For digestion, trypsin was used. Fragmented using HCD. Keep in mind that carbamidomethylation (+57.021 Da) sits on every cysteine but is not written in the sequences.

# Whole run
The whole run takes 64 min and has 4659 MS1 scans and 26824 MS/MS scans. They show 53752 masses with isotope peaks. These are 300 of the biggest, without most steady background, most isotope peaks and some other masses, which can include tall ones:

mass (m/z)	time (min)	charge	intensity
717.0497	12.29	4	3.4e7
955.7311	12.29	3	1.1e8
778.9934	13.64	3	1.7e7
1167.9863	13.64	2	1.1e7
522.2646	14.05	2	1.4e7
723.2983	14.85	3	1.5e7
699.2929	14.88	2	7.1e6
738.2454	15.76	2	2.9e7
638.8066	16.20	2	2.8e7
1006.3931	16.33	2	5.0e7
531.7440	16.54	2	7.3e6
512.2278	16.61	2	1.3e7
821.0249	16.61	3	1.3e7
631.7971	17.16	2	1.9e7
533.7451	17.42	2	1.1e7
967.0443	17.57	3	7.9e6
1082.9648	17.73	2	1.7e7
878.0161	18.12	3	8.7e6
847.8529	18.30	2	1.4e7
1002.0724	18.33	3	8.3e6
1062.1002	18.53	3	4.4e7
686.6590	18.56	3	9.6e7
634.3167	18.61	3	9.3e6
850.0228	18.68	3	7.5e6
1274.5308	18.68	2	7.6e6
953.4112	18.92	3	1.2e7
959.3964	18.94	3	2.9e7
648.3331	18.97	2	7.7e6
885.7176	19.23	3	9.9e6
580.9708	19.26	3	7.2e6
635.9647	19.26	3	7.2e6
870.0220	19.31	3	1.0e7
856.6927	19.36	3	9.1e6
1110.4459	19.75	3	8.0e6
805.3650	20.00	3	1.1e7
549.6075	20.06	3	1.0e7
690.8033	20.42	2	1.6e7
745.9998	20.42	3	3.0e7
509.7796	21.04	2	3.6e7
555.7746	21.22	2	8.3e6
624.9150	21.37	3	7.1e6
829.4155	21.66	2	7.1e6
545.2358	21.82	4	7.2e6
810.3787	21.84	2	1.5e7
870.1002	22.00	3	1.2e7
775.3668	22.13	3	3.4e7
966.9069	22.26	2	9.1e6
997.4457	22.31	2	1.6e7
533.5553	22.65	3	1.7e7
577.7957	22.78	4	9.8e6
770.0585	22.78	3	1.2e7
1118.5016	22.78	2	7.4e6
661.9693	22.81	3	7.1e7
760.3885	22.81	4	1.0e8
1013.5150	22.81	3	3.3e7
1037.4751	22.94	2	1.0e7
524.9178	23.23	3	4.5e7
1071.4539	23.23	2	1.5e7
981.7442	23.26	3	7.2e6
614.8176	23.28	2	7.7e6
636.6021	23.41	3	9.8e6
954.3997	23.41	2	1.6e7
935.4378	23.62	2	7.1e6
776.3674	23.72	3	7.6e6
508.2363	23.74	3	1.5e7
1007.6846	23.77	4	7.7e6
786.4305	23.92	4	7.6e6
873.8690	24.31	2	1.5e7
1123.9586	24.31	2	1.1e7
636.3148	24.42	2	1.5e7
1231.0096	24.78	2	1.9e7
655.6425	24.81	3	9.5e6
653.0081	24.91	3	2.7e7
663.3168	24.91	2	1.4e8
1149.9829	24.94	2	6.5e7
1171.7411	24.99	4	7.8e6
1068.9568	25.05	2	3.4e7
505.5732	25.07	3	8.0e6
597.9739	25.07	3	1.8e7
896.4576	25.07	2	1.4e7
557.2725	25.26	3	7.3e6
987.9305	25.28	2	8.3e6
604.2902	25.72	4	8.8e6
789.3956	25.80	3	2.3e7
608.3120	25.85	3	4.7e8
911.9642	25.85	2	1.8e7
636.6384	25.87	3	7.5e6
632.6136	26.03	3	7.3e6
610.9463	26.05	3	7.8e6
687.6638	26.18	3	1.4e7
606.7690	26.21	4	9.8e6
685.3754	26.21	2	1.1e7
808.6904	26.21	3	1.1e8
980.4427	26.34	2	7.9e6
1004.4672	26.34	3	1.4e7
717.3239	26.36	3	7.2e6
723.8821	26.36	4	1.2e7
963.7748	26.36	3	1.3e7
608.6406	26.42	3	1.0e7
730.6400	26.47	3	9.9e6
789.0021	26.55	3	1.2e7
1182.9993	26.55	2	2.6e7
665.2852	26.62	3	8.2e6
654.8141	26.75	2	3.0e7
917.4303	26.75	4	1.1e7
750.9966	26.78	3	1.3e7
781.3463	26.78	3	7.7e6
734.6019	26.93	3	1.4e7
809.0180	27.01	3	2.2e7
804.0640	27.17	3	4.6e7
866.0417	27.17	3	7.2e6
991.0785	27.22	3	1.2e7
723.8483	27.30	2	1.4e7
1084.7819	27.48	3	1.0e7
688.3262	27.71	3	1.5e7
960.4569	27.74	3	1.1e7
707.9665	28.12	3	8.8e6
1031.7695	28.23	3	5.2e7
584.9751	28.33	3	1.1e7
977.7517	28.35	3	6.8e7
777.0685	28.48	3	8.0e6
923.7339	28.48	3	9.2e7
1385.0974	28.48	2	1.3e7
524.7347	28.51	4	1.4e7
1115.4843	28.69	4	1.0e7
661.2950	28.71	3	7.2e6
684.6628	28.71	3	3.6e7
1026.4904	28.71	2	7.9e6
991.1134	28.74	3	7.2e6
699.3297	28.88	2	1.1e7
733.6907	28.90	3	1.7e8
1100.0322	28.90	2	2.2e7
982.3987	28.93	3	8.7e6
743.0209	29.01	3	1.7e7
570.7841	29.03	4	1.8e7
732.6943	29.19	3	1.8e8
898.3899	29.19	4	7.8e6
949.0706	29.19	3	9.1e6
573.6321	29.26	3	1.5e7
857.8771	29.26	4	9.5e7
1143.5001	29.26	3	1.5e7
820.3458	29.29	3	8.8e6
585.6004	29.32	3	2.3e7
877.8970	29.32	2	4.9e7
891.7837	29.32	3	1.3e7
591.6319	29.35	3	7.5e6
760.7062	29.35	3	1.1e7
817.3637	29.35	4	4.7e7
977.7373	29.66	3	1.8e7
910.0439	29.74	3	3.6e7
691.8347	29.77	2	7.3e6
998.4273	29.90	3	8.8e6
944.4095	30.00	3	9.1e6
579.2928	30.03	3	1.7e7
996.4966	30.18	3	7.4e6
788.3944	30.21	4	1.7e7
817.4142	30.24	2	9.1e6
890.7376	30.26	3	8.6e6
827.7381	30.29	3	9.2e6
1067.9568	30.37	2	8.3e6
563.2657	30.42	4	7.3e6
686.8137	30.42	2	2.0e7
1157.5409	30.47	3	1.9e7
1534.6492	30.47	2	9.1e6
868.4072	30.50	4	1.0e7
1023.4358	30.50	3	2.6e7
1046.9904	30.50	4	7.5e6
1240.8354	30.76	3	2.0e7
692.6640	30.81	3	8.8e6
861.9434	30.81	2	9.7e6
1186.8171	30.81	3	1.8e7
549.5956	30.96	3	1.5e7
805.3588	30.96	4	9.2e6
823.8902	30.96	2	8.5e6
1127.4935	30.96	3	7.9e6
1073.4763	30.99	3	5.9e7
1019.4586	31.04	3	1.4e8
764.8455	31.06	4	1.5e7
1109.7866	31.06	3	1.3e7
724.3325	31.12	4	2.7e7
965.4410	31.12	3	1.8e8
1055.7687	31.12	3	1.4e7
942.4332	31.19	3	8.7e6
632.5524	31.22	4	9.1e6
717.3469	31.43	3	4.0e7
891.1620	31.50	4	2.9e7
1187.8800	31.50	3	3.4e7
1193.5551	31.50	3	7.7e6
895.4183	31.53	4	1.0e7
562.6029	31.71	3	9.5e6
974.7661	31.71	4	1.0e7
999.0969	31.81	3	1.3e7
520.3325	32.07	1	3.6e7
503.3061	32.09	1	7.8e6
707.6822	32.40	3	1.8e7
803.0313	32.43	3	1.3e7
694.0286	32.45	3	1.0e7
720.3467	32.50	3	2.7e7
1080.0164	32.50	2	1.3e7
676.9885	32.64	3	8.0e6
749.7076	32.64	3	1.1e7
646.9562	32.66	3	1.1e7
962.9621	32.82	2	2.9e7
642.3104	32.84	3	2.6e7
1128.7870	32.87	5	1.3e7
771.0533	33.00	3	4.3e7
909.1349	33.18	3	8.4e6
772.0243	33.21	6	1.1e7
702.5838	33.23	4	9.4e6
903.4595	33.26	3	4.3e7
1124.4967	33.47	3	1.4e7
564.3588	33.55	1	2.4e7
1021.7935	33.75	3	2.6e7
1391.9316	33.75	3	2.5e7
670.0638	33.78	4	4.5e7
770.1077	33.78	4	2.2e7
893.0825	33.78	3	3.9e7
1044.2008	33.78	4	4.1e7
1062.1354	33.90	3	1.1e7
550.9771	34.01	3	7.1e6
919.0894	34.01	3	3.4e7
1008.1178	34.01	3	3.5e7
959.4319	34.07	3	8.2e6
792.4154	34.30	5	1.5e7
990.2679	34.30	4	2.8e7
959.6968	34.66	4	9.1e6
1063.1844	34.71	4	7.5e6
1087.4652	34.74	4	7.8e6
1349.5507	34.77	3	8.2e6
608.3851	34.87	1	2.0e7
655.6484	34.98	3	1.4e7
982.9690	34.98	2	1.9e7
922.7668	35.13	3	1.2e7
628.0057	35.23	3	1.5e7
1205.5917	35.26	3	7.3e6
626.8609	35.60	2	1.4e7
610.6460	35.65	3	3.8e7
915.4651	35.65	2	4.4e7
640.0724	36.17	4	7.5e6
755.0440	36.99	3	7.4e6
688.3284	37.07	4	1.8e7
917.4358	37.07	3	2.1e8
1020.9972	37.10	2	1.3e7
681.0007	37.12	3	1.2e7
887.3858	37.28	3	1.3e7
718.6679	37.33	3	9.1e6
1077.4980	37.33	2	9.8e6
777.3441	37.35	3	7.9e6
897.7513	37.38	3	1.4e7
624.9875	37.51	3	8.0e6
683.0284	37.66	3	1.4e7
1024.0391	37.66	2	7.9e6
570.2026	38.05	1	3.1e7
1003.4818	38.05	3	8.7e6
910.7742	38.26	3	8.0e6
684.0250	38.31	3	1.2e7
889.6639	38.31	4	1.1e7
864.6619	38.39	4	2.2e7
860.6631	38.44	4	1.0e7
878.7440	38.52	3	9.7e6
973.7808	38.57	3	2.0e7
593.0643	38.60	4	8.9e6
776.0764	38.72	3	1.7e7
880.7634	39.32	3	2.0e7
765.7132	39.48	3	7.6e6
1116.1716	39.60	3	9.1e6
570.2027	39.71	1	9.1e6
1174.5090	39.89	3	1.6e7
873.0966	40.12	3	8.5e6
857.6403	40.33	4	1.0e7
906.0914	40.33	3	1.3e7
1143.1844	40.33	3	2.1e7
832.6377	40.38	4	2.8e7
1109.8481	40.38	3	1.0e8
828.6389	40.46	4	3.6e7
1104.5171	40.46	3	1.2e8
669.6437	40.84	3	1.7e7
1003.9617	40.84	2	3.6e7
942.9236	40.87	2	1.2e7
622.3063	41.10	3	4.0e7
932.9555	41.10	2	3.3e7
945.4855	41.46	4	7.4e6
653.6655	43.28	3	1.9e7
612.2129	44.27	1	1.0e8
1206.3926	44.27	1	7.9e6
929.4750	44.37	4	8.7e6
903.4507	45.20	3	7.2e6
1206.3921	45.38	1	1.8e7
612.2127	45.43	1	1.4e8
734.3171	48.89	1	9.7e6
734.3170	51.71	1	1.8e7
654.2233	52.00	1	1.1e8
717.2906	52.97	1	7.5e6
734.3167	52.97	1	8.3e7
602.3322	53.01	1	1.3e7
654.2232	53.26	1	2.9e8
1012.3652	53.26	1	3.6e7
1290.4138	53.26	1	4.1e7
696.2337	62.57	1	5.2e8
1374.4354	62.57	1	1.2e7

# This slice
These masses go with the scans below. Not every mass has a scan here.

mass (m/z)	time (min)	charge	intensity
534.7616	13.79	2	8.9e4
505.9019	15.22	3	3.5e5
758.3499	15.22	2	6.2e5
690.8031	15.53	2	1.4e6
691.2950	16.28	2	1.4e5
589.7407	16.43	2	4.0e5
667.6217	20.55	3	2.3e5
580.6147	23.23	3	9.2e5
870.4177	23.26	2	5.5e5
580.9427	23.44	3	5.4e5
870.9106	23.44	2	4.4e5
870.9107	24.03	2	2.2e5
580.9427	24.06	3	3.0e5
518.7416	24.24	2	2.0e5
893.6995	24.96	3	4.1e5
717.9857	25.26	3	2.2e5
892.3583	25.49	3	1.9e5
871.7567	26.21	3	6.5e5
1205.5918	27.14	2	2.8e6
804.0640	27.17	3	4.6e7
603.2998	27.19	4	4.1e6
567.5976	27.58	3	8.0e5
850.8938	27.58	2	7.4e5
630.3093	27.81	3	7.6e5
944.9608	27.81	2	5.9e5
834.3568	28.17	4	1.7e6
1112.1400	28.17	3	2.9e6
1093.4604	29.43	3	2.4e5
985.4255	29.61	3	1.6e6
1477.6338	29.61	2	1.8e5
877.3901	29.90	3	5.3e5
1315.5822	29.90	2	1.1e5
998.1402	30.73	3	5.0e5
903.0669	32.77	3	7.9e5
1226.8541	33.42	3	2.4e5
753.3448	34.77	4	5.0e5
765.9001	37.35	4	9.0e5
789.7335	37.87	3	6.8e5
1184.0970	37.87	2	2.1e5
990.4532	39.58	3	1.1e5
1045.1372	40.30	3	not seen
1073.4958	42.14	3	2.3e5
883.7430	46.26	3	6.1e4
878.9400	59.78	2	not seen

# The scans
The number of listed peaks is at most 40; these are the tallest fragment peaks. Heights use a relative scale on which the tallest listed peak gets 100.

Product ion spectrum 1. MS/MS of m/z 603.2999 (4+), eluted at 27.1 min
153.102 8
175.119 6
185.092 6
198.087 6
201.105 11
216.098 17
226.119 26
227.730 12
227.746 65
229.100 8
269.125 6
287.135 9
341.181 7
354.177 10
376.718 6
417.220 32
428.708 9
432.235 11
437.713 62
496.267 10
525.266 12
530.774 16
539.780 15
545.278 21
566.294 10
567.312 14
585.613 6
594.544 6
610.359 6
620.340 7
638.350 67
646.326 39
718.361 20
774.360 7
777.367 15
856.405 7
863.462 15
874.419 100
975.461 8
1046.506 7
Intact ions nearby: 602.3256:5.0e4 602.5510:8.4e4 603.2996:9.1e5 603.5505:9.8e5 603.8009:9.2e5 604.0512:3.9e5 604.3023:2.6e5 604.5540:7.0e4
Assignment: LPSPTAAPQQSASQATPMTQGQGR (probable)
Fragment ions:
m/z 175.119: y1
m/z 417.220: y4
m/z 545.278: y5
m/z 646.326: y6
m/z 777.367: y7
m/z 874.419: y8
m/z 437.713: y8^2
m/z 975.461: y9
m/z 1046.506: y10
m/z 774.360: y15^2
m/z 567.312: b6
m/z 638.350: b7
m/z 863.462: b9
m/z 856.405: y8-H2O
m/z 428.708: y8-H2O^2
m/z 620.340: b7-H2O
m/z 610.359: a7
m/z 185.092: internal-PS
m/z 198.087: internal-QS-H2O
m/z 201.105: internal-PM-CO
m/z 216.098: internal-QS
m/z 226.119: internal-PQ
m/z 229.100: internal-PM
m/z 269.125: internal-QSA-H2O
m/z 287.135: internal-QSA
m/z 341.181: internal-PTAA
m/z 354.177: internal-PQQ
m/z 525.266: internal-PSPTAA
m/z 566.294: internal-PTAAPQ

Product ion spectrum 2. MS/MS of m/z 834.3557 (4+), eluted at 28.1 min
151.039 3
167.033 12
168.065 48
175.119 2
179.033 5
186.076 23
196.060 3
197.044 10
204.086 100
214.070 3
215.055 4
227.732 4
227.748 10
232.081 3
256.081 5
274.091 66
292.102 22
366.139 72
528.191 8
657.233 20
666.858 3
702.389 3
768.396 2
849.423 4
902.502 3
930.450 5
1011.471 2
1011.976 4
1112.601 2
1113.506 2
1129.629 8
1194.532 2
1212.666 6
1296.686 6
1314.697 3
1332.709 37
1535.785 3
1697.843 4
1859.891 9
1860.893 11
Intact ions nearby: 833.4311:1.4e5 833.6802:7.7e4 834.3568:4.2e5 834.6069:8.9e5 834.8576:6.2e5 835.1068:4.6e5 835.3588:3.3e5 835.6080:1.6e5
Assignment: N(+2204.77)LTVQVNSVR (probable)
Fragment ions:
m/z 175.119: y1
m/z 702.389: y6
m/z 902.502: y8
m/z 168.065: HexNAc-2H2O
m/z 186.076: HexNAc-H2O
m/z 204.086: HexNAc
m/z 274.091: NeuAc-H2O
m/z 292.102: NeuAc
m/z 366.139: HexHexNAc
m/z 528.191: Hex2HexNAc
m/z 657.233: HexHexNAcNeuAc
m/z 666.858: Y1^2
m/z 768.396: Y2^2
m/z 849.423: Y3^2
m/z 930.450: Y4^2
m/z 1011.471: Y5^2
m/z 1129.629: Y0
m/z 1332.709: Y1
m/z 1535.785: Y2
m/z 1697.843: Y3
m/z 1859.891: Y4
m/z 1011.976: Y5^2 M+1
m/z 1860.893: Y4 M+1

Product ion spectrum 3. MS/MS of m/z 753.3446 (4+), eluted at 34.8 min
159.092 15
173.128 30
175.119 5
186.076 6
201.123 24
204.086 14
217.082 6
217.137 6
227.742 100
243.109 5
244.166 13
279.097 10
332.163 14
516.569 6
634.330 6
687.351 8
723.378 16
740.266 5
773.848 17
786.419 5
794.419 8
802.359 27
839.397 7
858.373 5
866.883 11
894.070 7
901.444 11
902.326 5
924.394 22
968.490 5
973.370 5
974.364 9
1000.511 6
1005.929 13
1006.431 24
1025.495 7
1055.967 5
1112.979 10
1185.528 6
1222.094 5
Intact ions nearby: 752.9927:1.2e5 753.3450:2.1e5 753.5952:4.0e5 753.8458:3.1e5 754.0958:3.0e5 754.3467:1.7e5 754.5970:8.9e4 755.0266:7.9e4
Assignment: SIMIQNVDVYDEGPYTCSVQTDNHPK (secure)
Fragment ions:
m/z 244.166: y2
m/z 839.397: y7
m/z 1025.495: y9
m/z 1185.528: y10
m/z 773.848: y13^2
m/z 802.359: y14^2
m/z 866.883: y15^2
m/z 924.394: y16^2
m/z 1005.929: y17^2
m/z 1112.979: y19^2
m/z 201.123: b2
m/z 332.163: b3
m/z 687.351: b6
m/z 786.419: b7
m/z 901.444: b8
m/z 1000.511: b9
m/z 858.373: y15-NH3^2
m/z 173.128: a2
m/z 217.082: internal-TD
m/z 243.109: internal-QN
m/z 279.097: internal-YD
m/z 1006.431: y17^2 M+1

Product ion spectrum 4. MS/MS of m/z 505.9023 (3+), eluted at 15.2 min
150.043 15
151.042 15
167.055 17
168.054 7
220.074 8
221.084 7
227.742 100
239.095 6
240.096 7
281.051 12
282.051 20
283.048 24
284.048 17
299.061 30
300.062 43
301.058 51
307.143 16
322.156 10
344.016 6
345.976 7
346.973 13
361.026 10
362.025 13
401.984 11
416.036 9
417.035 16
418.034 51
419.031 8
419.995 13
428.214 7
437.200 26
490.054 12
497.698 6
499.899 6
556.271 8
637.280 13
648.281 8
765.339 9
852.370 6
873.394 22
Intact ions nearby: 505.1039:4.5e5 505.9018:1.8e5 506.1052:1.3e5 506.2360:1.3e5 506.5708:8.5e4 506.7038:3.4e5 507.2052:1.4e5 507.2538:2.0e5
Assignment: PTTQQSPQDEQEK (probable)
Fragment ions:
m/z 648.281: y5
m/z 873.394: y7
m/z 437.200: y7^2
m/z 428.214: b4
m/z 556.271: b5
m/z 499.899: precursor-H2O^3

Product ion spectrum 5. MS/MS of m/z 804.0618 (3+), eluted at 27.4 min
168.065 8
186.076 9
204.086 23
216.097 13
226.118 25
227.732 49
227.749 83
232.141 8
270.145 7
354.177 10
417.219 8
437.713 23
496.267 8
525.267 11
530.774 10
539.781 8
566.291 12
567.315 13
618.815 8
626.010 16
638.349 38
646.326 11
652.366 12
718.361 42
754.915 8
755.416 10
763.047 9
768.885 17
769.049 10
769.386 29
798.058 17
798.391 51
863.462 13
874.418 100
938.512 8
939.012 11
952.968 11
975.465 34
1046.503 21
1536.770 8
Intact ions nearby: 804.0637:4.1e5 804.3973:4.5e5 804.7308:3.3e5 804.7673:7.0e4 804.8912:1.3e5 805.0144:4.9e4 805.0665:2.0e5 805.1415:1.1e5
Same neutral mass as scan 1, at another charge and at about the same time. The peaks in common include that scan's b7, b9, y4, y6, y8, y8^2, y9 and y10.
Assignment: LPSPTAAPQQSASQATPMTQGQGR (probable)
Fragment ions:
m/z 232.141: y2
m/z 417.219: y4
m/z 646.326: y6
m/z 874.418: y8
m/z 437.713: y8^2
m/z 975.465: y9
m/z 1046.503: y10
m/z 567.315: b6
m/z 638.349: b7
m/z 863.462: b9
m/z 1536.770: b16
m/z 798.058: precursor-H2O^3
m/z 798.391: precursor-NH3^3
m/z 216.097: internal-QS
m/z 226.118: internal-PQ
m/z 270.145: internal-PTA
m/z 354.177: internal-PQQ
m/z 525.267: internal-PSPTAA
m/z 566.291: internal-PTAAPQ

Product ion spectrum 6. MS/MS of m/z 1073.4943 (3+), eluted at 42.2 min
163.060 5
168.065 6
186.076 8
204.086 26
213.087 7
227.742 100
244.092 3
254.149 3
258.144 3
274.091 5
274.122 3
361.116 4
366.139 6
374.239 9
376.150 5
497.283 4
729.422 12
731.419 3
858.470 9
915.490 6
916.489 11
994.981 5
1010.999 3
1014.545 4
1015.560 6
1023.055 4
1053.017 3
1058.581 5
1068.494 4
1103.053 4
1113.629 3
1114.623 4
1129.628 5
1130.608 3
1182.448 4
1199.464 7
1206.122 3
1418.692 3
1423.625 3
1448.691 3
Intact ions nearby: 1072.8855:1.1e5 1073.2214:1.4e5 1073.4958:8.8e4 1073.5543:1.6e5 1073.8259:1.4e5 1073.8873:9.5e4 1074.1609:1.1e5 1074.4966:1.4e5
Assignment: YMNCGQTCIAPDYILCEASLQDQIVQK (uncertain)
Fragment ions:
m/z 374.239: y3
m/z 858.470: y7
m/z 1058.581: y9
m/z 1129.628: y10
m/z 1418.692: y12
m/z 1199.464: b10
m/z 258.144: y2-NH3
m/z 1182.448: b10-NH3

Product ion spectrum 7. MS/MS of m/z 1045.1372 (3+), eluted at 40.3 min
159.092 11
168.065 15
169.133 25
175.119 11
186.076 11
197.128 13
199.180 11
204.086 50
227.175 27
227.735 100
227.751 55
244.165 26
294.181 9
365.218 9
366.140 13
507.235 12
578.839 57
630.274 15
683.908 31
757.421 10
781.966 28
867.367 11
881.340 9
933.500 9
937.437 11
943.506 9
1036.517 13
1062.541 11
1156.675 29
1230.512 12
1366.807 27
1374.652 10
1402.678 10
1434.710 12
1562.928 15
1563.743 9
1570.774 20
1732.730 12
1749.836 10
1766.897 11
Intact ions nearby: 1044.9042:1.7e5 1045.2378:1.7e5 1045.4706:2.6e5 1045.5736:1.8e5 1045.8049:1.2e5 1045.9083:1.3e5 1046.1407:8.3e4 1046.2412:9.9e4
Assignment: IGHESDINAVAFFPNGYAFTTGSDDATCR (probable)
Fragment ions:
m/z 175.119: y1
m/z 507.235: y4
m/z 881.340: y8
m/z 1230.512: y11
m/z 1732.730: y16
m/z 937.437: b9
m/z 1036.517: b10

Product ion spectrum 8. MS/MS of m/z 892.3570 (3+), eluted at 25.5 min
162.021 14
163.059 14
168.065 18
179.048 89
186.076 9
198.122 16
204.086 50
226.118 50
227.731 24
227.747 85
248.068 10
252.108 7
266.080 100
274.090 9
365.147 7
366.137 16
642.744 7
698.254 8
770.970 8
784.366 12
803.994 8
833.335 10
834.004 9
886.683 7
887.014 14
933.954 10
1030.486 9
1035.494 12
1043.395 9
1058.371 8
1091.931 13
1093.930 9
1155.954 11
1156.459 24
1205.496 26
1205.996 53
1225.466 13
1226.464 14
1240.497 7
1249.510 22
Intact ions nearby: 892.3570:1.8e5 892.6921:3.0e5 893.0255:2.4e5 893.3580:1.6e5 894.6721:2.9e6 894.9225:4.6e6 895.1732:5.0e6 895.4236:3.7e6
Assignment: PQPCTHSDSSEGMGQVNHTMEVSC (probable)
Fragment ions:
m/z 179.048: y1
m/z 266.080: y2
m/z 365.147: y3
m/z 833.335: y15^2
m/z 1225.466: y22^2
m/z 226.118: b2
m/z 1226.464: b11
m/z 1155.954: b21^2
m/z 1205.496: b22^2
m/z 248.068: y2-H2O
m/z 1240.497: b23-NH3^2
m/z 198.122: a2
m/z 886.683: precursor-NH3^3
m/z 252.108: internal-NH
m/z 698.254: internal-PCTHSD
m/z 887.014: precursor-NH3^3 M+1
m/z 1156.459: b21^2 M+1
m/z 1205.996: b22^2 M+1

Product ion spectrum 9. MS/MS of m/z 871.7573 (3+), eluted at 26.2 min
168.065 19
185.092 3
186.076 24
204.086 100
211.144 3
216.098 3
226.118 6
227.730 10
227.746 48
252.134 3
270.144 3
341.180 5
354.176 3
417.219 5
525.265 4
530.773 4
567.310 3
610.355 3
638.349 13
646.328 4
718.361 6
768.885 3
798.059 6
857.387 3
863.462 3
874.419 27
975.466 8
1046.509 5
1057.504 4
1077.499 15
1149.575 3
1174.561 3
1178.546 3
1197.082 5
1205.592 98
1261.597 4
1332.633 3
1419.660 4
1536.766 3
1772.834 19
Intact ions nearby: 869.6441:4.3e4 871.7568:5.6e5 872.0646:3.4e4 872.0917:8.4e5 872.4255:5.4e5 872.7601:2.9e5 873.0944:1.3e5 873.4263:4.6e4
Assignment: unassigned

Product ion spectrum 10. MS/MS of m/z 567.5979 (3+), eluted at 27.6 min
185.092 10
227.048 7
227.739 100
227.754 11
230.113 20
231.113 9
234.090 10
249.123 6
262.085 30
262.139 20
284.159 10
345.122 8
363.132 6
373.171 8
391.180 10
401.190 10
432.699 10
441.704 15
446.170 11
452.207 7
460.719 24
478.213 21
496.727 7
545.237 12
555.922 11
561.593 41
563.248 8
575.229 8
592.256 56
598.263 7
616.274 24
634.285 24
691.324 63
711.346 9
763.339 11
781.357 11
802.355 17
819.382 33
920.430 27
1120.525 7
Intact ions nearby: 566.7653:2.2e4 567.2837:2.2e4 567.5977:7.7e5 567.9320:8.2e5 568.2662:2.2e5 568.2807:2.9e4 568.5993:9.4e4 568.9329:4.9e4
Assignment: TCTTVAFTQVNSEDK (secure)
Fragment ions:
m/z 262.139: y2
m/z 391.180: y3
m/z 478.213: y4
m/z 592.256: y5
m/z 691.324: y6
m/z 819.382: y7
m/z 920.430: y8
m/z 460.719: y8^2
m/z 262.085: b2
m/z 363.132: b3
m/z 563.248: b5
m/z 634.285: b6
m/z 781.357: b7
m/z 373.171: y3-H2O
m/z 575.229: y5-NH3
m/z 802.355: y7-NH3
m/z 401.190: y7-H2O^2
m/z 452.207: y8-NH3^2
m/z 1120.525: y10-H2O
m/z 711.346: y13-H2O^2
m/z 345.122: b3-H2O
m/z 446.170: b4-H2O
m/z 545.237: b5-H2O
m/z 616.274: b6-H2O
m/z 763.339: b7-H2O
m/z 234.090: a2
m/z 561.593: precursor-H2O^3
m/z 230.113: internal-TQ
m/z 231.113: internal-FT-H2O
m/z 249.123: internal-FT

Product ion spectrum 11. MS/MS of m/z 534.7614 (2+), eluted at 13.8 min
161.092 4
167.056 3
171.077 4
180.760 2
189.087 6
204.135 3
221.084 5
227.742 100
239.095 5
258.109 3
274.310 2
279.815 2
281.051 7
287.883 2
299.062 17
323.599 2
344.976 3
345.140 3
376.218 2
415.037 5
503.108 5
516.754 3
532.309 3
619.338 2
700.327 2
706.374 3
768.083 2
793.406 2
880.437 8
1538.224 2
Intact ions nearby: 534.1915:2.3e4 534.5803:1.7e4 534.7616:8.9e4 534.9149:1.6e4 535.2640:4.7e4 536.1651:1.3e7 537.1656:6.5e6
Assignment: STSSSSGVTAGK (secure)
Fragment ions:
m/z 204.135: y2
m/z 376.218: y4
m/z 532.309: y6
m/z 619.338: y7
m/z 706.374: y8
m/z 793.406: y9
m/z 880.437: y10
m/z 189.087: b2
m/z 171.077: b2-H2O
m/z 258.109: b3-H2O
m/z 345.140: b4-H2O
m/z 161.092: a2

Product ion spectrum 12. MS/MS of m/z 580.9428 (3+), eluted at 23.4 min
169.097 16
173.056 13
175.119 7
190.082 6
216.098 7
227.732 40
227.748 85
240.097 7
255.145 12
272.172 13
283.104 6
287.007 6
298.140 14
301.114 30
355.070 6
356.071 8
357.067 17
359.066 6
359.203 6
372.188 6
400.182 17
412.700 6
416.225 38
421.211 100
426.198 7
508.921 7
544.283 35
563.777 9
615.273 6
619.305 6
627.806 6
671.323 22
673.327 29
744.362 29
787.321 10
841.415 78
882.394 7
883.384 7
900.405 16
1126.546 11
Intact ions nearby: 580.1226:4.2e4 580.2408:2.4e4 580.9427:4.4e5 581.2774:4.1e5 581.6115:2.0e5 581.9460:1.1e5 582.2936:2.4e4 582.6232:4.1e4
Assignment: GDQVSQN(+0.98)GLPAEQGSPR (secure)
Fragment ions:
m/z 175.119: y1
m/z 272.172: y2
m/z 359.203: y3
m/z 416.225: y4
m/z 544.283: y5
m/z 673.327: y6
m/z 744.362: y7
m/z 841.415: y8
m/z 421.211: y8^2
m/z 1126.546: y11
m/z 563.777: y11^2
m/z 627.806: y12^2
m/z 671.323: y13^2
m/z 173.056: b2
m/z 301.114: b3
m/z 400.182: b4
m/z 615.273: b6
m/z 787.321: b8
m/z 900.405: b9
m/z 255.145: y2-NH3
m/z 412.700: y8-NH3^2
m/z 283.104: b3-H2O
m/z 882.394: b9-H2O
m/z 883.384: b9-NH3
m/z 372.188: a4
m/z 169.097: internal-PA
m/z 216.098: internal-SQ
m/z 298.140: internal-PAE
m/z 426.198: internal-PAEQ

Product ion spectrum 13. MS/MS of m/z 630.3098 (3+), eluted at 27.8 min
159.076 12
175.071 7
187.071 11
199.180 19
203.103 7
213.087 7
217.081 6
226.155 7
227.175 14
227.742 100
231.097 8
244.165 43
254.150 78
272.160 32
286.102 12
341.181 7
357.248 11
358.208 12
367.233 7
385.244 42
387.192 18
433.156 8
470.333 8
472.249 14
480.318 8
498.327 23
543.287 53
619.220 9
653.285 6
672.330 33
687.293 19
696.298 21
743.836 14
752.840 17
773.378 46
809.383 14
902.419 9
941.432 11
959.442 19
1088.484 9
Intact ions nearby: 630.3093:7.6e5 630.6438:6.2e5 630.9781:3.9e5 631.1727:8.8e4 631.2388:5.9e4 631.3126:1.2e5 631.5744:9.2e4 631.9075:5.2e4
Assignment: GTILISSEEGETEANNPK (secure)
Fragment ions:
m/z 244.165: y2
m/z 358.208: y3
m/z 472.249: y4
m/z 543.287: y5
m/z 672.330: y6
m/z 773.378: y7
m/z 387.192: y7^2
m/z 902.419: y8
m/z 959.442: y9
m/z 1088.484: y10
m/z 696.298: y13^2
m/z 752.840: y14^2
m/z 809.383: y15^2
m/z 159.076: b2
m/z 272.160: b3
m/z 385.244: b4
m/z 498.327: b5
m/z 226.155: y2-H2O
m/z 341.181: y3-NH3
m/z 941.432: y9-H2O
m/z 687.293: y13-H2O^2
m/z 743.836: y14-H2O^2
m/z 254.150: b3-H2O
m/z 367.233: b4-H2O
m/z 480.318: b5-H2O
m/z 357.248: a4
m/z 470.333: a5
m/z 175.071: internal-SS
m/z 187.071: internal-EG
m/z 199.180: internal-IL-CO
m/z 203.103: internal-ET-CO
m/z 213.087: internal-ET-H2O
m/z 217.081: internal-SE
m/z 227.175: internal-IL
m/z 231.097: internal-ET
m/z 433.156: internal-SSEE

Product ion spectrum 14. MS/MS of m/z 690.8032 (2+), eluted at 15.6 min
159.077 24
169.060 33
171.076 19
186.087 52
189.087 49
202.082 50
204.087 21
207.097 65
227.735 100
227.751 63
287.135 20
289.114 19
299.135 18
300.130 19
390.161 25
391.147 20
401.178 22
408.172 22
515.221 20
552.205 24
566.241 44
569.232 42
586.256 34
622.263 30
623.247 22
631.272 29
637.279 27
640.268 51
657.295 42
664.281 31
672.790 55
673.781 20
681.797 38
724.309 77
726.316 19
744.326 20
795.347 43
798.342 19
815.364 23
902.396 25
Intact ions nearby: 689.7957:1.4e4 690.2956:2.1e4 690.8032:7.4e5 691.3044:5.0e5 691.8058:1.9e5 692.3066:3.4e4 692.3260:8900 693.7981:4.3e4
Assignment: GQTNNAASASASNST (secure)
Fragment ions:
m/z 207.097: y2
m/z 408.172: y4
m/z 566.241: y6
m/z 637.279: y7
m/z 724.309: y8
m/z 795.347: y9
m/z 186.087: b2
m/z 287.135: b3
m/z 401.178: b4
m/z 515.221: b5
m/z 586.256: b6
m/z 657.295: b7
m/z 744.326: b8
m/z 815.364: b9
m/z 902.396: b10
m/z 189.087: y2-H2O
m/z 390.161: y4-H2O
m/z 391.147: y4-NH3
m/z 169.060: b2-NH3
m/z 569.232: b6-NH3
m/z 640.268: b7-NH3
m/z 726.316: b8-H2O
m/z 798.342: b9-NH3
m/z 681.797: precursor-H2O^2
m/z 159.077: internal-AS
m/z 202.082: internal-SN
m/z 289.114: internal-SNS
m/z 300.130: internal-NNA

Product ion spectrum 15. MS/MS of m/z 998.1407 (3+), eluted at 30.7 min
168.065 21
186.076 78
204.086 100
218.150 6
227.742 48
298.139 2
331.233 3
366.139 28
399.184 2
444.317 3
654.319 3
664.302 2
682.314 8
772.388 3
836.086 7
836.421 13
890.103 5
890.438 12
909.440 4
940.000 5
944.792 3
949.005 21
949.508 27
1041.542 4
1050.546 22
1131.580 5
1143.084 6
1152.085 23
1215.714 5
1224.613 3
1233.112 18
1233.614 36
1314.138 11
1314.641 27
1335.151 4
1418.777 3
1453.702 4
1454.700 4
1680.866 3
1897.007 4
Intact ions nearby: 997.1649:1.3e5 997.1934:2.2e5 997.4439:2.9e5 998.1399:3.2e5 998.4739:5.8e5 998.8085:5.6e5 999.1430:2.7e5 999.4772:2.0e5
Assignment: no confident match

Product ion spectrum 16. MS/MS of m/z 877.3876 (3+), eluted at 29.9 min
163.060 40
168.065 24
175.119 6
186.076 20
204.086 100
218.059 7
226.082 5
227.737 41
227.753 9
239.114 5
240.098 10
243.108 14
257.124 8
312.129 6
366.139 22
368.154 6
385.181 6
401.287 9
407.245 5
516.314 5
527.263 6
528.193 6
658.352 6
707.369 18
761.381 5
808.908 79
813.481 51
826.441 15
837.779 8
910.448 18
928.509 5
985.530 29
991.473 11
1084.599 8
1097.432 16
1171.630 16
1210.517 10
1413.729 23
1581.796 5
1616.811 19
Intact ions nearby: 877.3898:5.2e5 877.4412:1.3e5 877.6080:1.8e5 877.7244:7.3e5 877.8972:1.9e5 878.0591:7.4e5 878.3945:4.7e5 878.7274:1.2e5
Assignment: N(+1216.42)QSVGDPTVDLIR (probable)
Fragment ions:
m/z 175.119: y1
m/z 401.287: y3
m/z 516.314: y4
m/z 813.481: y7
m/z 407.245: y7^2
m/z 928.509: y8
m/z 985.530: y9
m/z 1084.599: y10
m/z 1171.630: y11
m/z 243.108: b2
m/z 226.082: b2-NH3
m/z 312.129: b3-H2O
m/z 168.065: HexNAc-2H2O
m/z 186.076: HexNAc-H2O
m/z 204.086: HexNAc
m/z 366.139: HexHexNAc
m/z 528.193: Hex2HexNAc
m/z 707.369: Y0^2
m/z 808.908: Y1^2
m/z 910.448: Y2^2
m/z 991.473: Y3^2
m/z 1413.729: Y0
m/z 1616.811: Y1

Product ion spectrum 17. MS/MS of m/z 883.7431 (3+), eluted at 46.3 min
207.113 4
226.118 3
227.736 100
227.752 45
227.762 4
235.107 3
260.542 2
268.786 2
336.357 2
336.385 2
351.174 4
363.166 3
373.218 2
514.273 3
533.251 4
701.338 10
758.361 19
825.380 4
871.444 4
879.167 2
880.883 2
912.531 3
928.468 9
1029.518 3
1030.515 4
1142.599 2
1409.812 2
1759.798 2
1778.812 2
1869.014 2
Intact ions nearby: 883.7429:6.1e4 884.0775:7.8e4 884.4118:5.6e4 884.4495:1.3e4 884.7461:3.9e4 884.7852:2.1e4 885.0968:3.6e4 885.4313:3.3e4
Assignment: SFQYADIYEQMMLTGLGPACPTR (secure)
Fragment ions:
m/z 373.218: y3
m/z 533.251: y4
m/z 701.338: y6
m/z 351.174: y6^2
m/z 758.361: y7
m/z 871.444: y8
m/z 928.468: y9
m/z 1029.518: y10
m/z 1142.599: y11
m/z 235.107: b2
m/z 363.166: b3
m/z 825.380: b7
m/z 207.113: a2
m/z 226.118: internal-GPA

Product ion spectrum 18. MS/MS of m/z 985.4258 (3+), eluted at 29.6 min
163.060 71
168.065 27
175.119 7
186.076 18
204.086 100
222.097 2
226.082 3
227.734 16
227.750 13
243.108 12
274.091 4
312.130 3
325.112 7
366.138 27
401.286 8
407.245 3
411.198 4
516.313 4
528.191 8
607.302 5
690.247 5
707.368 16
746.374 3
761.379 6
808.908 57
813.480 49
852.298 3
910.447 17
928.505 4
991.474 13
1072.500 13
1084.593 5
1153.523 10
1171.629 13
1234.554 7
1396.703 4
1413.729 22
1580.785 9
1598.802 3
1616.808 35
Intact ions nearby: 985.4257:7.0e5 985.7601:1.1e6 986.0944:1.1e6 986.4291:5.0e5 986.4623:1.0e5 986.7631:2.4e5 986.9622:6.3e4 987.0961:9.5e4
Assignment: NQSVGDPTVDLIR with an N-glycan of about 1541 Da, composition not settled (probable)
Fragment ions:
m/z 175.119: y1
m/z 401.286: y3
m/z 516.313: y4
m/z 813.480: y7
m/z 407.245: y7^2
m/z 928.505: y8
m/z 1084.593: y10
m/z 1171.629: y11
m/z 243.108: b2
m/z 226.082: b2-NH3
m/z 312.130: b3-H2O
m/z 411.198: b4-H2O
m/z 168.065: HexNAc-2H2O
m/z 186.076: HexNAc-H2O
m/z 204.086: HexNAc
m/z 366.138: HexHexNAc
m/z 528.191: Hex2HexNAc
m/z 607.302: Y2^3
m/z 707.368: Y0^2
m/z 808.908: Y1^2
m/z 910.447: Y2^2
m/z 991.474: Y3^2
m/z 1072.500: Y4^2
m/z 1153.523: Y5^2
m/z 1413.729: Y0
m/z 1616.808: Y1

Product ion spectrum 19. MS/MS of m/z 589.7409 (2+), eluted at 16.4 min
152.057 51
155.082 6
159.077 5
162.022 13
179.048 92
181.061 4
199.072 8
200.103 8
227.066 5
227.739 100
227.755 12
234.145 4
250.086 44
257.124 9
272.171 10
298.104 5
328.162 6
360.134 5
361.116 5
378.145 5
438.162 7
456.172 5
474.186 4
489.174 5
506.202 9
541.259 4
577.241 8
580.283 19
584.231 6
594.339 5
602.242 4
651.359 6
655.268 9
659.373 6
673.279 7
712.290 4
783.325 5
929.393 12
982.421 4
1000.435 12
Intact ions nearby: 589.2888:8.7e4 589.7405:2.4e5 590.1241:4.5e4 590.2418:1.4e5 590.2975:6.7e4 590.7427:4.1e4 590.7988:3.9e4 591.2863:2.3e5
Assignment: EDAGTQAGAQAC (secure)
Fragment ions:
m/z 179.048: y1
m/z 250.086: y2
m/z 378.145: y3
m/z 506.202: y5
m/z 577.241: y6
m/z 474.186: b5
m/z 602.242: b6
m/z 673.279: b7
m/z 929.393: b10
m/z 1000.435: b11
m/z 360.134: y3-H2O
m/z 361.116: y3-NH3
m/z 489.174: y5-NH3
m/z 227.066: b2-H2O
m/z 298.104: b3-H2O
m/z 456.172: b5-H2O
m/z 584.231: b6-H2O
m/z 655.268: b7-H2O
m/z 712.290: b8-H2O
m/z 783.325: b9-H2O
m/z 982.421: b11-H2O
m/z 159.077: internal-GT
m/z 200.103: internal-QA
m/z 257.124: internal-QAG
m/z 328.162: internal-QAGA

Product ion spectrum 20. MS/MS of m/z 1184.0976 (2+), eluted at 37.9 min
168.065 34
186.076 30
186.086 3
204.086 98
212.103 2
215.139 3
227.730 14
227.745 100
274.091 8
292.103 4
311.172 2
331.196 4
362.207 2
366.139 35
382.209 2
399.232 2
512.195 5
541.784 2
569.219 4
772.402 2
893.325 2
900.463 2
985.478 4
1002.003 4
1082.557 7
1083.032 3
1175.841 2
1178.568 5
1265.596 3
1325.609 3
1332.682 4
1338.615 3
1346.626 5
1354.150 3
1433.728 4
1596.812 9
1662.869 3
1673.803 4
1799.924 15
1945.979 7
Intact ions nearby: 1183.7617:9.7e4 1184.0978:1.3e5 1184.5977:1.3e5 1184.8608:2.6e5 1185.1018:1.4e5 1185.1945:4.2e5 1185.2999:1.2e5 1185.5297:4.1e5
Assignment: IGQGASGTVYTAMDVATGQEVAIK (uncertain)
Fragment ions:
m/z 1332.682: y13
m/z 1433.728: y14
m/z 1596.812: y15

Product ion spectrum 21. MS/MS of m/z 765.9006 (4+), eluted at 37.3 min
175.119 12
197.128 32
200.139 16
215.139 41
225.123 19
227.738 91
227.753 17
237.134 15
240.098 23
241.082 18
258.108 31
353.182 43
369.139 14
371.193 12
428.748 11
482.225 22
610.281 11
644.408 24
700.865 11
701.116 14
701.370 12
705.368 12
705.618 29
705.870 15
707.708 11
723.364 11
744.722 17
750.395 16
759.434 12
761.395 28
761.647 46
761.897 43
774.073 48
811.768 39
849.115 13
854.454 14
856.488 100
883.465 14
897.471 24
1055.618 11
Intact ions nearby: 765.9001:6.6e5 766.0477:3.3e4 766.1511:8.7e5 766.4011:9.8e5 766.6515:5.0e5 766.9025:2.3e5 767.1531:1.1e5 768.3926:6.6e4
Assignment: ELQEQLAQQQVHVEMDVAKPDLTAALR (probable)
Fragment ions:
m/z 175.119: y1
m/z 644.408: y6
m/z 759.434: y7
m/z 856.488: y8
m/z 428.748: y8^2
m/z 1055.618: y10
m/z 883.465: y16^2
m/z 707.708: y19^3
m/z 750.395: y20^3
m/z 774.073: y21^3
m/z 811.768: y22^3
m/z 854.454: y23^3
m/z 897.471: y24^3
m/z 705.368: y25^4
m/z 371.193: b3
m/z 225.123: b2-H2O
m/z 353.182: b3-H2O
m/z 482.225: b4-H2O
m/z 610.281: b5-H2O
m/z 723.364: b6-H2O
m/z 215.139: a2
m/z 761.395: precursor-H2O^4
m/z 761.647: precursor-NH3^4
m/z 200.139: internal-AK
m/z 237.134: internal-VH
m/z 240.098: internal-QE-H2O
m/z 258.108: internal-QE
m/z 705.618: y25^4 M+1
m/z 705.870: y25^4 M+2
m/z 761.897: precursor-NH3^4 M+1

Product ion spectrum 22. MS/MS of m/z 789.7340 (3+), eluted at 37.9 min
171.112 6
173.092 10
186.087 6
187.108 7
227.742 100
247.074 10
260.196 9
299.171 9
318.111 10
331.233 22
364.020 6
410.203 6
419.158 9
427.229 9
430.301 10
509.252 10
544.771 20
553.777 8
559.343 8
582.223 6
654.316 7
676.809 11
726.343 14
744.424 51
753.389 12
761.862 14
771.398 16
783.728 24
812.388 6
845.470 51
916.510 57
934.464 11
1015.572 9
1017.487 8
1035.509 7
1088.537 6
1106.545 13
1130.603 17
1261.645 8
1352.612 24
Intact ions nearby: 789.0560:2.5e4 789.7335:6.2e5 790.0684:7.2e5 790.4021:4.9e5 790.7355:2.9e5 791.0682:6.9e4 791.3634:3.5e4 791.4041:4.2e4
Assignment: IGQGASGTVYTAMDVATGQEVAIK (secure)
Fragment ions:
m/z 260.196: y2
m/z 331.233: y3
m/z 430.301: y4
m/z 559.343: y5
m/z 744.424: y7
m/z 845.470: y8
m/z 916.510: y9
m/z 1015.572: y10
m/z 1130.603: y11
m/z 1261.645: y12
m/z 171.112: b2
m/z 299.171: b3
m/z 427.229: b5
m/z 771.398: b9
m/z 934.464: b10
m/z 1035.509: b11
m/z 1106.545: b12
m/z 1352.612: b14
m/z 410.203: b5-NH3
m/z 654.316: b8-H2O
m/z 753.389: b9-H2O
m/z 1088.537: b12-H2O
m/z 783.728: precursor-H2O^3
m/z 173.092: internal-TA
m/z 186.087: internal-GQ
m/z 247.074: internal-MD
m/z 318.111: internal-AMD
m/z 419.158: internal-TAMD

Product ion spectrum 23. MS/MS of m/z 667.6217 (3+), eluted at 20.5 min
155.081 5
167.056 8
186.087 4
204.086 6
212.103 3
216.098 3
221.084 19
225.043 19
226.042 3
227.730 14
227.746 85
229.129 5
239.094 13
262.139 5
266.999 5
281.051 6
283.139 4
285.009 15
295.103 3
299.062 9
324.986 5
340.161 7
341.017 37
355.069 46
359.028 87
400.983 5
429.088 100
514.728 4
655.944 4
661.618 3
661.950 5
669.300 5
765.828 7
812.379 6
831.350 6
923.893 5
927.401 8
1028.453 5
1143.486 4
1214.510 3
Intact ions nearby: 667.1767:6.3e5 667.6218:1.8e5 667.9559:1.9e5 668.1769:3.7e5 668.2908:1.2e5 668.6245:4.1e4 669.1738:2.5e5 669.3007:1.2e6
Assignment: GPGQMTTNADTDGDSYKDK (probable)
Fragment ions:
m/z 262.139: y2
m/z 812.379: y7
m/z 927.401: y8
m/z 1028.453: y9
m/z 514.728: y9^2
m/z 1143.486: y10
m/z 1214.510: y11
m/z 765.828: y14^2
m/z 831.350: y15^2
m/z 923.893: y17^2
m/z 155.081: b2
m/z 212.103: b3
m/z 340.161: b4
m/z 661.618: precursor-H2O^3
m/z 661.950: precursor-NH3^3

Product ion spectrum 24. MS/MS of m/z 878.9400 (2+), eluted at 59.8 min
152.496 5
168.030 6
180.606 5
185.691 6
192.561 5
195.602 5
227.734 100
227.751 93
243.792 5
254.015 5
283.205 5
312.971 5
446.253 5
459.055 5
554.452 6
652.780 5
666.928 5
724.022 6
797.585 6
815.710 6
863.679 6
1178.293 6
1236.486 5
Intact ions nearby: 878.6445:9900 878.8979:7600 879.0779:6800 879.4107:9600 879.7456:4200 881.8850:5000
Assignment: unidentified

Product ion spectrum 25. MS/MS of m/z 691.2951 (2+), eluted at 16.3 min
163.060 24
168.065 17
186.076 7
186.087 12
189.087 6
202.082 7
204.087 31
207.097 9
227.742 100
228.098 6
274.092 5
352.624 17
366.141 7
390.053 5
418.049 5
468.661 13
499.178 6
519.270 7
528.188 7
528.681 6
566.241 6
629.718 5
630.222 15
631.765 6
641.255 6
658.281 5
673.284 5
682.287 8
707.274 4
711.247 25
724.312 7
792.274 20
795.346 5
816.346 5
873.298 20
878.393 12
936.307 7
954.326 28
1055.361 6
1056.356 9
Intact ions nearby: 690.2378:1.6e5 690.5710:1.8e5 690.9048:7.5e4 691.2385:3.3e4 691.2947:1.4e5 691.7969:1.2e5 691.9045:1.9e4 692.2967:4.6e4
Assignment: GQTN(+0.98)NAASASASNST (uncertain) / GQTNN(+0.98)AASASASNST (uncertain)
The fragments leave the site open.
Fragment ions (best match):
m/z 207.097: y2
m/z 566.241: y6
m/z 724.312: y8
m/z 795.346: y9
m/z 186.087: b2
m/z 658.281: b7
m/z 816.346: b9
m/z 189.087: y2-H2O
m/z 499.178: b5-NH3
m/z 641.255: b7-NH3
m/z 682.287: precursor-H2O^2

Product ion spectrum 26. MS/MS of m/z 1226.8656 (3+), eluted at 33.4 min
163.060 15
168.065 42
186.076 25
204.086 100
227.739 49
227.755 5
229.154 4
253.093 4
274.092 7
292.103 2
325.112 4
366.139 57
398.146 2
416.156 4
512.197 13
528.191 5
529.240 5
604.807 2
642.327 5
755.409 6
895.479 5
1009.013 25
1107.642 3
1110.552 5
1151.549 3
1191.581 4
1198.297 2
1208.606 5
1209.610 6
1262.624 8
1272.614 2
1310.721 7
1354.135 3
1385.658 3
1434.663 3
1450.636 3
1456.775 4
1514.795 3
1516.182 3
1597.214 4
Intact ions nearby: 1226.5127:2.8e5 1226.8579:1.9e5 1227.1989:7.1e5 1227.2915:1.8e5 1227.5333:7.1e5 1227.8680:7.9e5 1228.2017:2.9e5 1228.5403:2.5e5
Assignment: HDYILLPEGALTNTTR, glycosylated (about 1865 Da of glycan, composition uncertain) (probable)
Fragment ions:
m/z 253.093: b2
m/z 416.156: b3
m/z 529.240: b4
m/z 642.327: b5
m/z 755.409: b6
m/z 398.146: b3-H2O
m/z 168.065: HexNAc-2H2O
m/z 186.076: HexNAc-H2O
m/z 204.086: HexNAc
m/z 366.139: HexHexNAc
m/z 528.191: Hex2HexNAc
m/z 1009.013: Y1^2
m/z 1110.552: Y2^2
m/z 1191.581: Y3^2
m/z 1272.614: Y4^2

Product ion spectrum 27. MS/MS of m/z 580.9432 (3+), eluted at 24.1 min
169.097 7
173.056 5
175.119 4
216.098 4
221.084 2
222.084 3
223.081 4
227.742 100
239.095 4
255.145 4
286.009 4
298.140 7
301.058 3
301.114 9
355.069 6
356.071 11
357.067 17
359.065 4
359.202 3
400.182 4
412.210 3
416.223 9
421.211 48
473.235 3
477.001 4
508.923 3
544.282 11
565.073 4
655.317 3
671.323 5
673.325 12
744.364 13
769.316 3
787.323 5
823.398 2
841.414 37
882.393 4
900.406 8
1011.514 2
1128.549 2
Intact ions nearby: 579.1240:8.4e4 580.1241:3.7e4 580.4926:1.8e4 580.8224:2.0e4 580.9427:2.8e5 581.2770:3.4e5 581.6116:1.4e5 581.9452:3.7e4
Same precursor as scan 12. Shared peaks include scan 12's y3, y4, y5, y6, y7, y8, y8^2 and y13^2.
Assignment: GDQVSQN(+0.98)GLPAEQGSPR (secure)
Fragment ions:
m/z 175.119: y1
m/z 359.202: y3
m/z 416.223: y4
m/z 544.282: y5
m/z 673.325: y6
m/z 744.364: y7
m/z 841.414: y8
m/z 421.211: y8^2
m/z 1011.514: y10
m/z 671.323: y13^2
m/z 173.056: b2
m/z 301.114: b3
m/z 400.182: b4
m/z 787.323: b8
m/z 900.406: b9
m/z 255.145: y2-NH3
m/z 655.317: y6-H2O
m/z 823.398: y8-H2O
m/z 412.210: y8-H2O^2
m/z 769.316: b8-H2O
m/z 882.393: b9-H2O
m/z 169.097: internal-PA
m/z 216.098: internal-SQ
m/z 298.140: internal-PAE

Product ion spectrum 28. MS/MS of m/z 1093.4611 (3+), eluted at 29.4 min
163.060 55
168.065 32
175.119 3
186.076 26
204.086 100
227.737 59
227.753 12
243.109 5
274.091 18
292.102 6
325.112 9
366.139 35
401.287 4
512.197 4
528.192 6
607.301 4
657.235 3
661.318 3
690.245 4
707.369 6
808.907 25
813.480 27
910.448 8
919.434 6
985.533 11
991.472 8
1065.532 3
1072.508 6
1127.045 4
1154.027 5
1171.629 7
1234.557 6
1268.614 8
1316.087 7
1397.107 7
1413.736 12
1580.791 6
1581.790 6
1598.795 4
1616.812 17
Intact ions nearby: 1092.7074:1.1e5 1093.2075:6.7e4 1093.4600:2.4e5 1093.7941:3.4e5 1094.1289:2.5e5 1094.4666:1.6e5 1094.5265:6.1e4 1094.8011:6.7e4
Assignment: NQSVGDPTVDLIR, glycosylated (about 1865 Da of glycan, composition uncertain) (probable)
Fragment ions:
m/z 175.119: y1
m/z 401.287: y3
m/z 813.480: y7
m/z 985.533: y9
m/z 1171.629: y11
m/z 243.109: b2
m/z 168.065: HexNAc-2H2O
m/z 186.076: HexNAc-H2O
m/z 204.086: HexNAc
m/z 366.139: HexHexNAc
m/z 528.192: Hex2HexNAc
m/z 607.301: Y2^3
m/z 661.318: Y3^3
m/z 707.369: Y0^2
m/z 808.907: Y1^2
m/z 910.448: Y2^2
m/z 991.472: Y3^2
m/z 1072.508: Y4^2
m/z 1413.736: Y0
m/z 1616.812: Y1

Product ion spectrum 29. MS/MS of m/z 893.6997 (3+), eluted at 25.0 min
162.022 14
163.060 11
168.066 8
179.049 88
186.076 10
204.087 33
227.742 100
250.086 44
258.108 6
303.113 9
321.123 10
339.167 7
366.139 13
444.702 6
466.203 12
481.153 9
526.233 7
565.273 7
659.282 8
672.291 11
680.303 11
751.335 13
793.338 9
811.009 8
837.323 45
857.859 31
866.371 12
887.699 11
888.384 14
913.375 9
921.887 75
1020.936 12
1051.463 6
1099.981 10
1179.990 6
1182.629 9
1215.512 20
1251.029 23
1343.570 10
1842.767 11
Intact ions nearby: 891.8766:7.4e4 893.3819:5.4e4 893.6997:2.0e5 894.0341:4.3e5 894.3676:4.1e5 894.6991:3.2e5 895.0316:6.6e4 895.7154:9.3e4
Assignment: AADAHVDAHYYEQNEQPTGTCAAC (secure)
Fragment ions:
m/z 179.049: y1
m/z 250.086: y2
m/z 321.123: y3
m/z 481.153: y4
m/z 837.323: y8
m/z 258.108: b3
m/z 466.203: b5
m/z 565.273: b6
m/z 680.303: b7
m/z 751.335: b8
m/z 444.702: b9^2
m/z 1051.463: b10
m/z 526.233: b10^2
m/z 1343.570: b12
m/z 672.291: b12^2
m/z 793.338: b14^2
m/z 857.859: b15^2
m/z 1842.767: b16
m/z 921.887: b16^2
m/z 1020.936: b18^2
m/z 1099.981: b20^2
m/z 1179.990: b21^2
m/z 1215.512: b22^2
m/z 1251.029: b23^2
m/z 303.113: y3-H2O
m/z 913.375: b16-NH3^2
m/z 887.699: precursor-H2O^3

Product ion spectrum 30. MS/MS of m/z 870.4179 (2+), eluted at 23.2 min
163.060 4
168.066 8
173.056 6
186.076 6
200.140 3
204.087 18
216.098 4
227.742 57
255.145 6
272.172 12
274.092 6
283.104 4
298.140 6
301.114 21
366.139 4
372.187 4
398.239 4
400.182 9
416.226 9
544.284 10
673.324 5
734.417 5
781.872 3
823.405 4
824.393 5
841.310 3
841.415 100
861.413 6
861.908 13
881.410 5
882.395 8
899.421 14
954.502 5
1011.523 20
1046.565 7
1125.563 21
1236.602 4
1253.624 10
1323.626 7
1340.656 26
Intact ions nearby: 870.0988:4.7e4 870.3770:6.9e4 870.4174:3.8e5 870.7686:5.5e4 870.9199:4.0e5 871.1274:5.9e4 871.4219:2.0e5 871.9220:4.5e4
Against scan 12, this peptide measures about 0.99 Da lighter. Shared peaks include that scan's b2, b3, b4, y2, y4, y5, y6 and y8. Moved by the same mass: that scan's b9 to 899.421, y11 to 1125.563.
Assignment: GDQVSQNGLPAEQGSPR (secure)
Fragment ions:
m/z 272.172: y2
m/z 416.226: y4
m/z 544.284: y5
m/z 673.324: y6
m/z 841.415: y8
m/z 954.502: y9
m/z 1011.523: y10
m/z 1125.563: y11
m/z 1253.624: y12
m/z 1340.656: y13
m/z 173.056: b2
m/z 301.114: b3
m/z 400.182: b4
m/z 899.421: b9
m/z 255.145: y2-NH3
m/z 823.405: y8-H2O
m/z 824.393: y8-NH3
m/z 1236.602: y12-NH3
m/z 1323.626: y13-NH3
m/z 283.104: b3-H2O
m/z 881.410: b9-H2O
m/z 882.395: b9-NH3
m/z 372.187: a4
m/z 861.413: precursor-H2O^2
m/z 861.908: precursor-NH3^2
m/z 216.098: internal-SQ
m/z 298.140: internal-PAE

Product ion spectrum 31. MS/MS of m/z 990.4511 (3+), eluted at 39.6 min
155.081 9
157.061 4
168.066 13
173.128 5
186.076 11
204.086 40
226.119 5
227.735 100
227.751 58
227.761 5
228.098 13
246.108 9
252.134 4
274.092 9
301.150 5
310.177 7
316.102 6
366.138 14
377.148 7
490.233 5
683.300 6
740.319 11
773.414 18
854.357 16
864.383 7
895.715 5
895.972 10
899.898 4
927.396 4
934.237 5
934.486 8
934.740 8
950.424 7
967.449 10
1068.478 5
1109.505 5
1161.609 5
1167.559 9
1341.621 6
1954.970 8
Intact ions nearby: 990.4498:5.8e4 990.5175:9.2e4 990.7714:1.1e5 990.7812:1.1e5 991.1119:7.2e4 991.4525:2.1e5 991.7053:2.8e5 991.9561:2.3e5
Assignment: SSAMLSSAESSLDFSQSSSLLNGGSGGDYK (probable)
Fragment ions:
m/z 310.177: y2
m/z 683.300: y7
m/z 740.319: y8
m/z 854.357: y9
m/z 967.449: y10
m/z 1167.559: y12
m/z 1341.621: y14
m/z 246.108: b3
m/z 377.148: b4
m/z 490.233: b5
m/z 864.383: b9
m/z 950.424: y10-NH3
m/z 1109.505: y22-NH3^2
m/z 157.061: b2-H2O
m/z 228.098: b3-H2O

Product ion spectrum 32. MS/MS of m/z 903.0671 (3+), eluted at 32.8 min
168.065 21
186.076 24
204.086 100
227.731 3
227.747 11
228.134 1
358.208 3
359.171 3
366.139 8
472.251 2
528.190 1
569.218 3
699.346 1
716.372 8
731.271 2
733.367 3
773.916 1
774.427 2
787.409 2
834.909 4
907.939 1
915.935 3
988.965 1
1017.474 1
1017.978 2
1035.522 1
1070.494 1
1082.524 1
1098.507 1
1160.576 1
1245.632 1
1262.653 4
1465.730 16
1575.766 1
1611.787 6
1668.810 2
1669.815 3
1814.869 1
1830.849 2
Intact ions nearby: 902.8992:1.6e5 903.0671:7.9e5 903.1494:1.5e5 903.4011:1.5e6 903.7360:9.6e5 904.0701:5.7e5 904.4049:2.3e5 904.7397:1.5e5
Assignment: IN(+1444.53)FTAPFNPNK (probable)
Fragment ions:
m/z 358.208: y3
m/z 472.251: y4
m/z 716.372: y6
m/z 787.409: y7
m/z 1035.522: y9
m/z 228.134: b2
m/z 699.346: y6-NH3
m/z 168.065: HexNAc-2H2O
m/z 186.076: HexNAc-H2O
m/z 204.086: HexNAc
m/z 366.139: HexHexNAc
m/z 528.190: Hex2HexNAc
m/z 733.367: Y1^2
m/z 834.909: Y2^2
m/z 907.939: Y2+Fuc^2
m/z 915.935: Y3^2
m/z 1262.653: Y0
m/z 1465.730: Y1
m/z 1611.787: Y1+Fuc
m/z 1668.810: Y2
m/z 1814.869: Y2+Fuc
m/z 1830.849: Y3
m/z 359.171: internal-PFN
m/z 1669.815: Y2 M+1

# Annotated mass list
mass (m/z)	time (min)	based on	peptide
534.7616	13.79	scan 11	STSSSSGVTAGK
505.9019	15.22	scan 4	PTTQQSPQDEQEK
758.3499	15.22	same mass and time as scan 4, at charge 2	PTTQQSPQDEQEK
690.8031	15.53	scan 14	GQTNNAASASASNST
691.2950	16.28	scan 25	GQTN(+0.98)NAASASASNST (site uncertain)
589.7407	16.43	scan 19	EDAGTQAGAQAC
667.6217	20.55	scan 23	GPGQMTTNADTDGDSYKDK
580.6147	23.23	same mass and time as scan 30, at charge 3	GDQVSQNGLPAEQGSPR
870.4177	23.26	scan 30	GDQVSQNGLPAEQGSPR
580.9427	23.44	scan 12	GDQVSQN(+0.98)GLPAEQGSPR
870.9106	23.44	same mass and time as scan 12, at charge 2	GDQVSQN(+0.98)GLPAEQGSPR
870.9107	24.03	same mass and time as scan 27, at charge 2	GDQVSQN(+0.98)GLPAEQGSPR
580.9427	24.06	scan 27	GDQVSQN(+0.98)GLPAEQGSPR
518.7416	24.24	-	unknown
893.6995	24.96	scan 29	AADAHVDAHYYEQNEQPTGTCAAC
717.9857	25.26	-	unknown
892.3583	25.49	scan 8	PQPCTHSDSSEGMGQVNHTMEVSC
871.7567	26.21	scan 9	unknown
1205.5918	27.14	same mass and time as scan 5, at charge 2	LPSPTAAPQQSASQATPMTQGQGR
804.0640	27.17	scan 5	LPSPTAAPQQSASQATPMTQGQGR
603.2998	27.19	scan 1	LPSPTAAPQQSASQATPMTQGQGR
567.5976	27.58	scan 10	TCTTVAFTQVNSEDK
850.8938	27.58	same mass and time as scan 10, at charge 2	TCTTVAFTQVNSEDK
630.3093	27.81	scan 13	GTILISSEEGETEANNPK
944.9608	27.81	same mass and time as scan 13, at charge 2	GTILISSEEGETEANNPK
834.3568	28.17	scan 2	N(+2204.77)LTVQVNSVR
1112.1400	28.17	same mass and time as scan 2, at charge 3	N(+2204.77)LTVQVNSVR
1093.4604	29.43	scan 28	NQSVGDPTVDLIR carrying about 1865 Da of N-glycan of unsettled composition
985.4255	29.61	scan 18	NQSVGDPTVDLIR carrying about 1541 Da of N-glycan of unsettled composition
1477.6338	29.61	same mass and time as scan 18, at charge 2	NQSVGDPTVDLIR carrying about 1541 Da of N-glycan of unsettled composition
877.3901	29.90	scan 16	N(+1216.42)QSVGDPTVDLIR
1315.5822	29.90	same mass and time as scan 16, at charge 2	N(+1216.42)QSVGDPTVDLIR
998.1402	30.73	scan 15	unknown
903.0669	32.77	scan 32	IN(+1444.53)FTAPFNPNK
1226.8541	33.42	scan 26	HDYILLPEGALTNTTR with an N-glycan of about 1865 Da, composition not settled
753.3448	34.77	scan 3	SIMIQNVDVYDEGPYTCSVQTDNHPK
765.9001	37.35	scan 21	ELQEQLAQQQVHVEMDVAKPDLTAALR
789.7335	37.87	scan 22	IGQGASGTVYTAMDVATGQEVAIK
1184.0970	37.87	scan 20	IGQGASGTVYTAMDVATGQEVAIK (uncertain)
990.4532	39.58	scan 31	SSAMLSSAESSLDFSQSSSLLNGGSGGDYK
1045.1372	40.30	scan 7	IGHESDINAVAFFPNGYAFTTGSDDATCR
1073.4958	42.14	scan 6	YMNCGQTCIAPDYILCEASLQDQIVQK (uncertain)
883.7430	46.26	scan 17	SFQYADIYEQMMLTGLGPACPTR
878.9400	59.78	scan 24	unknown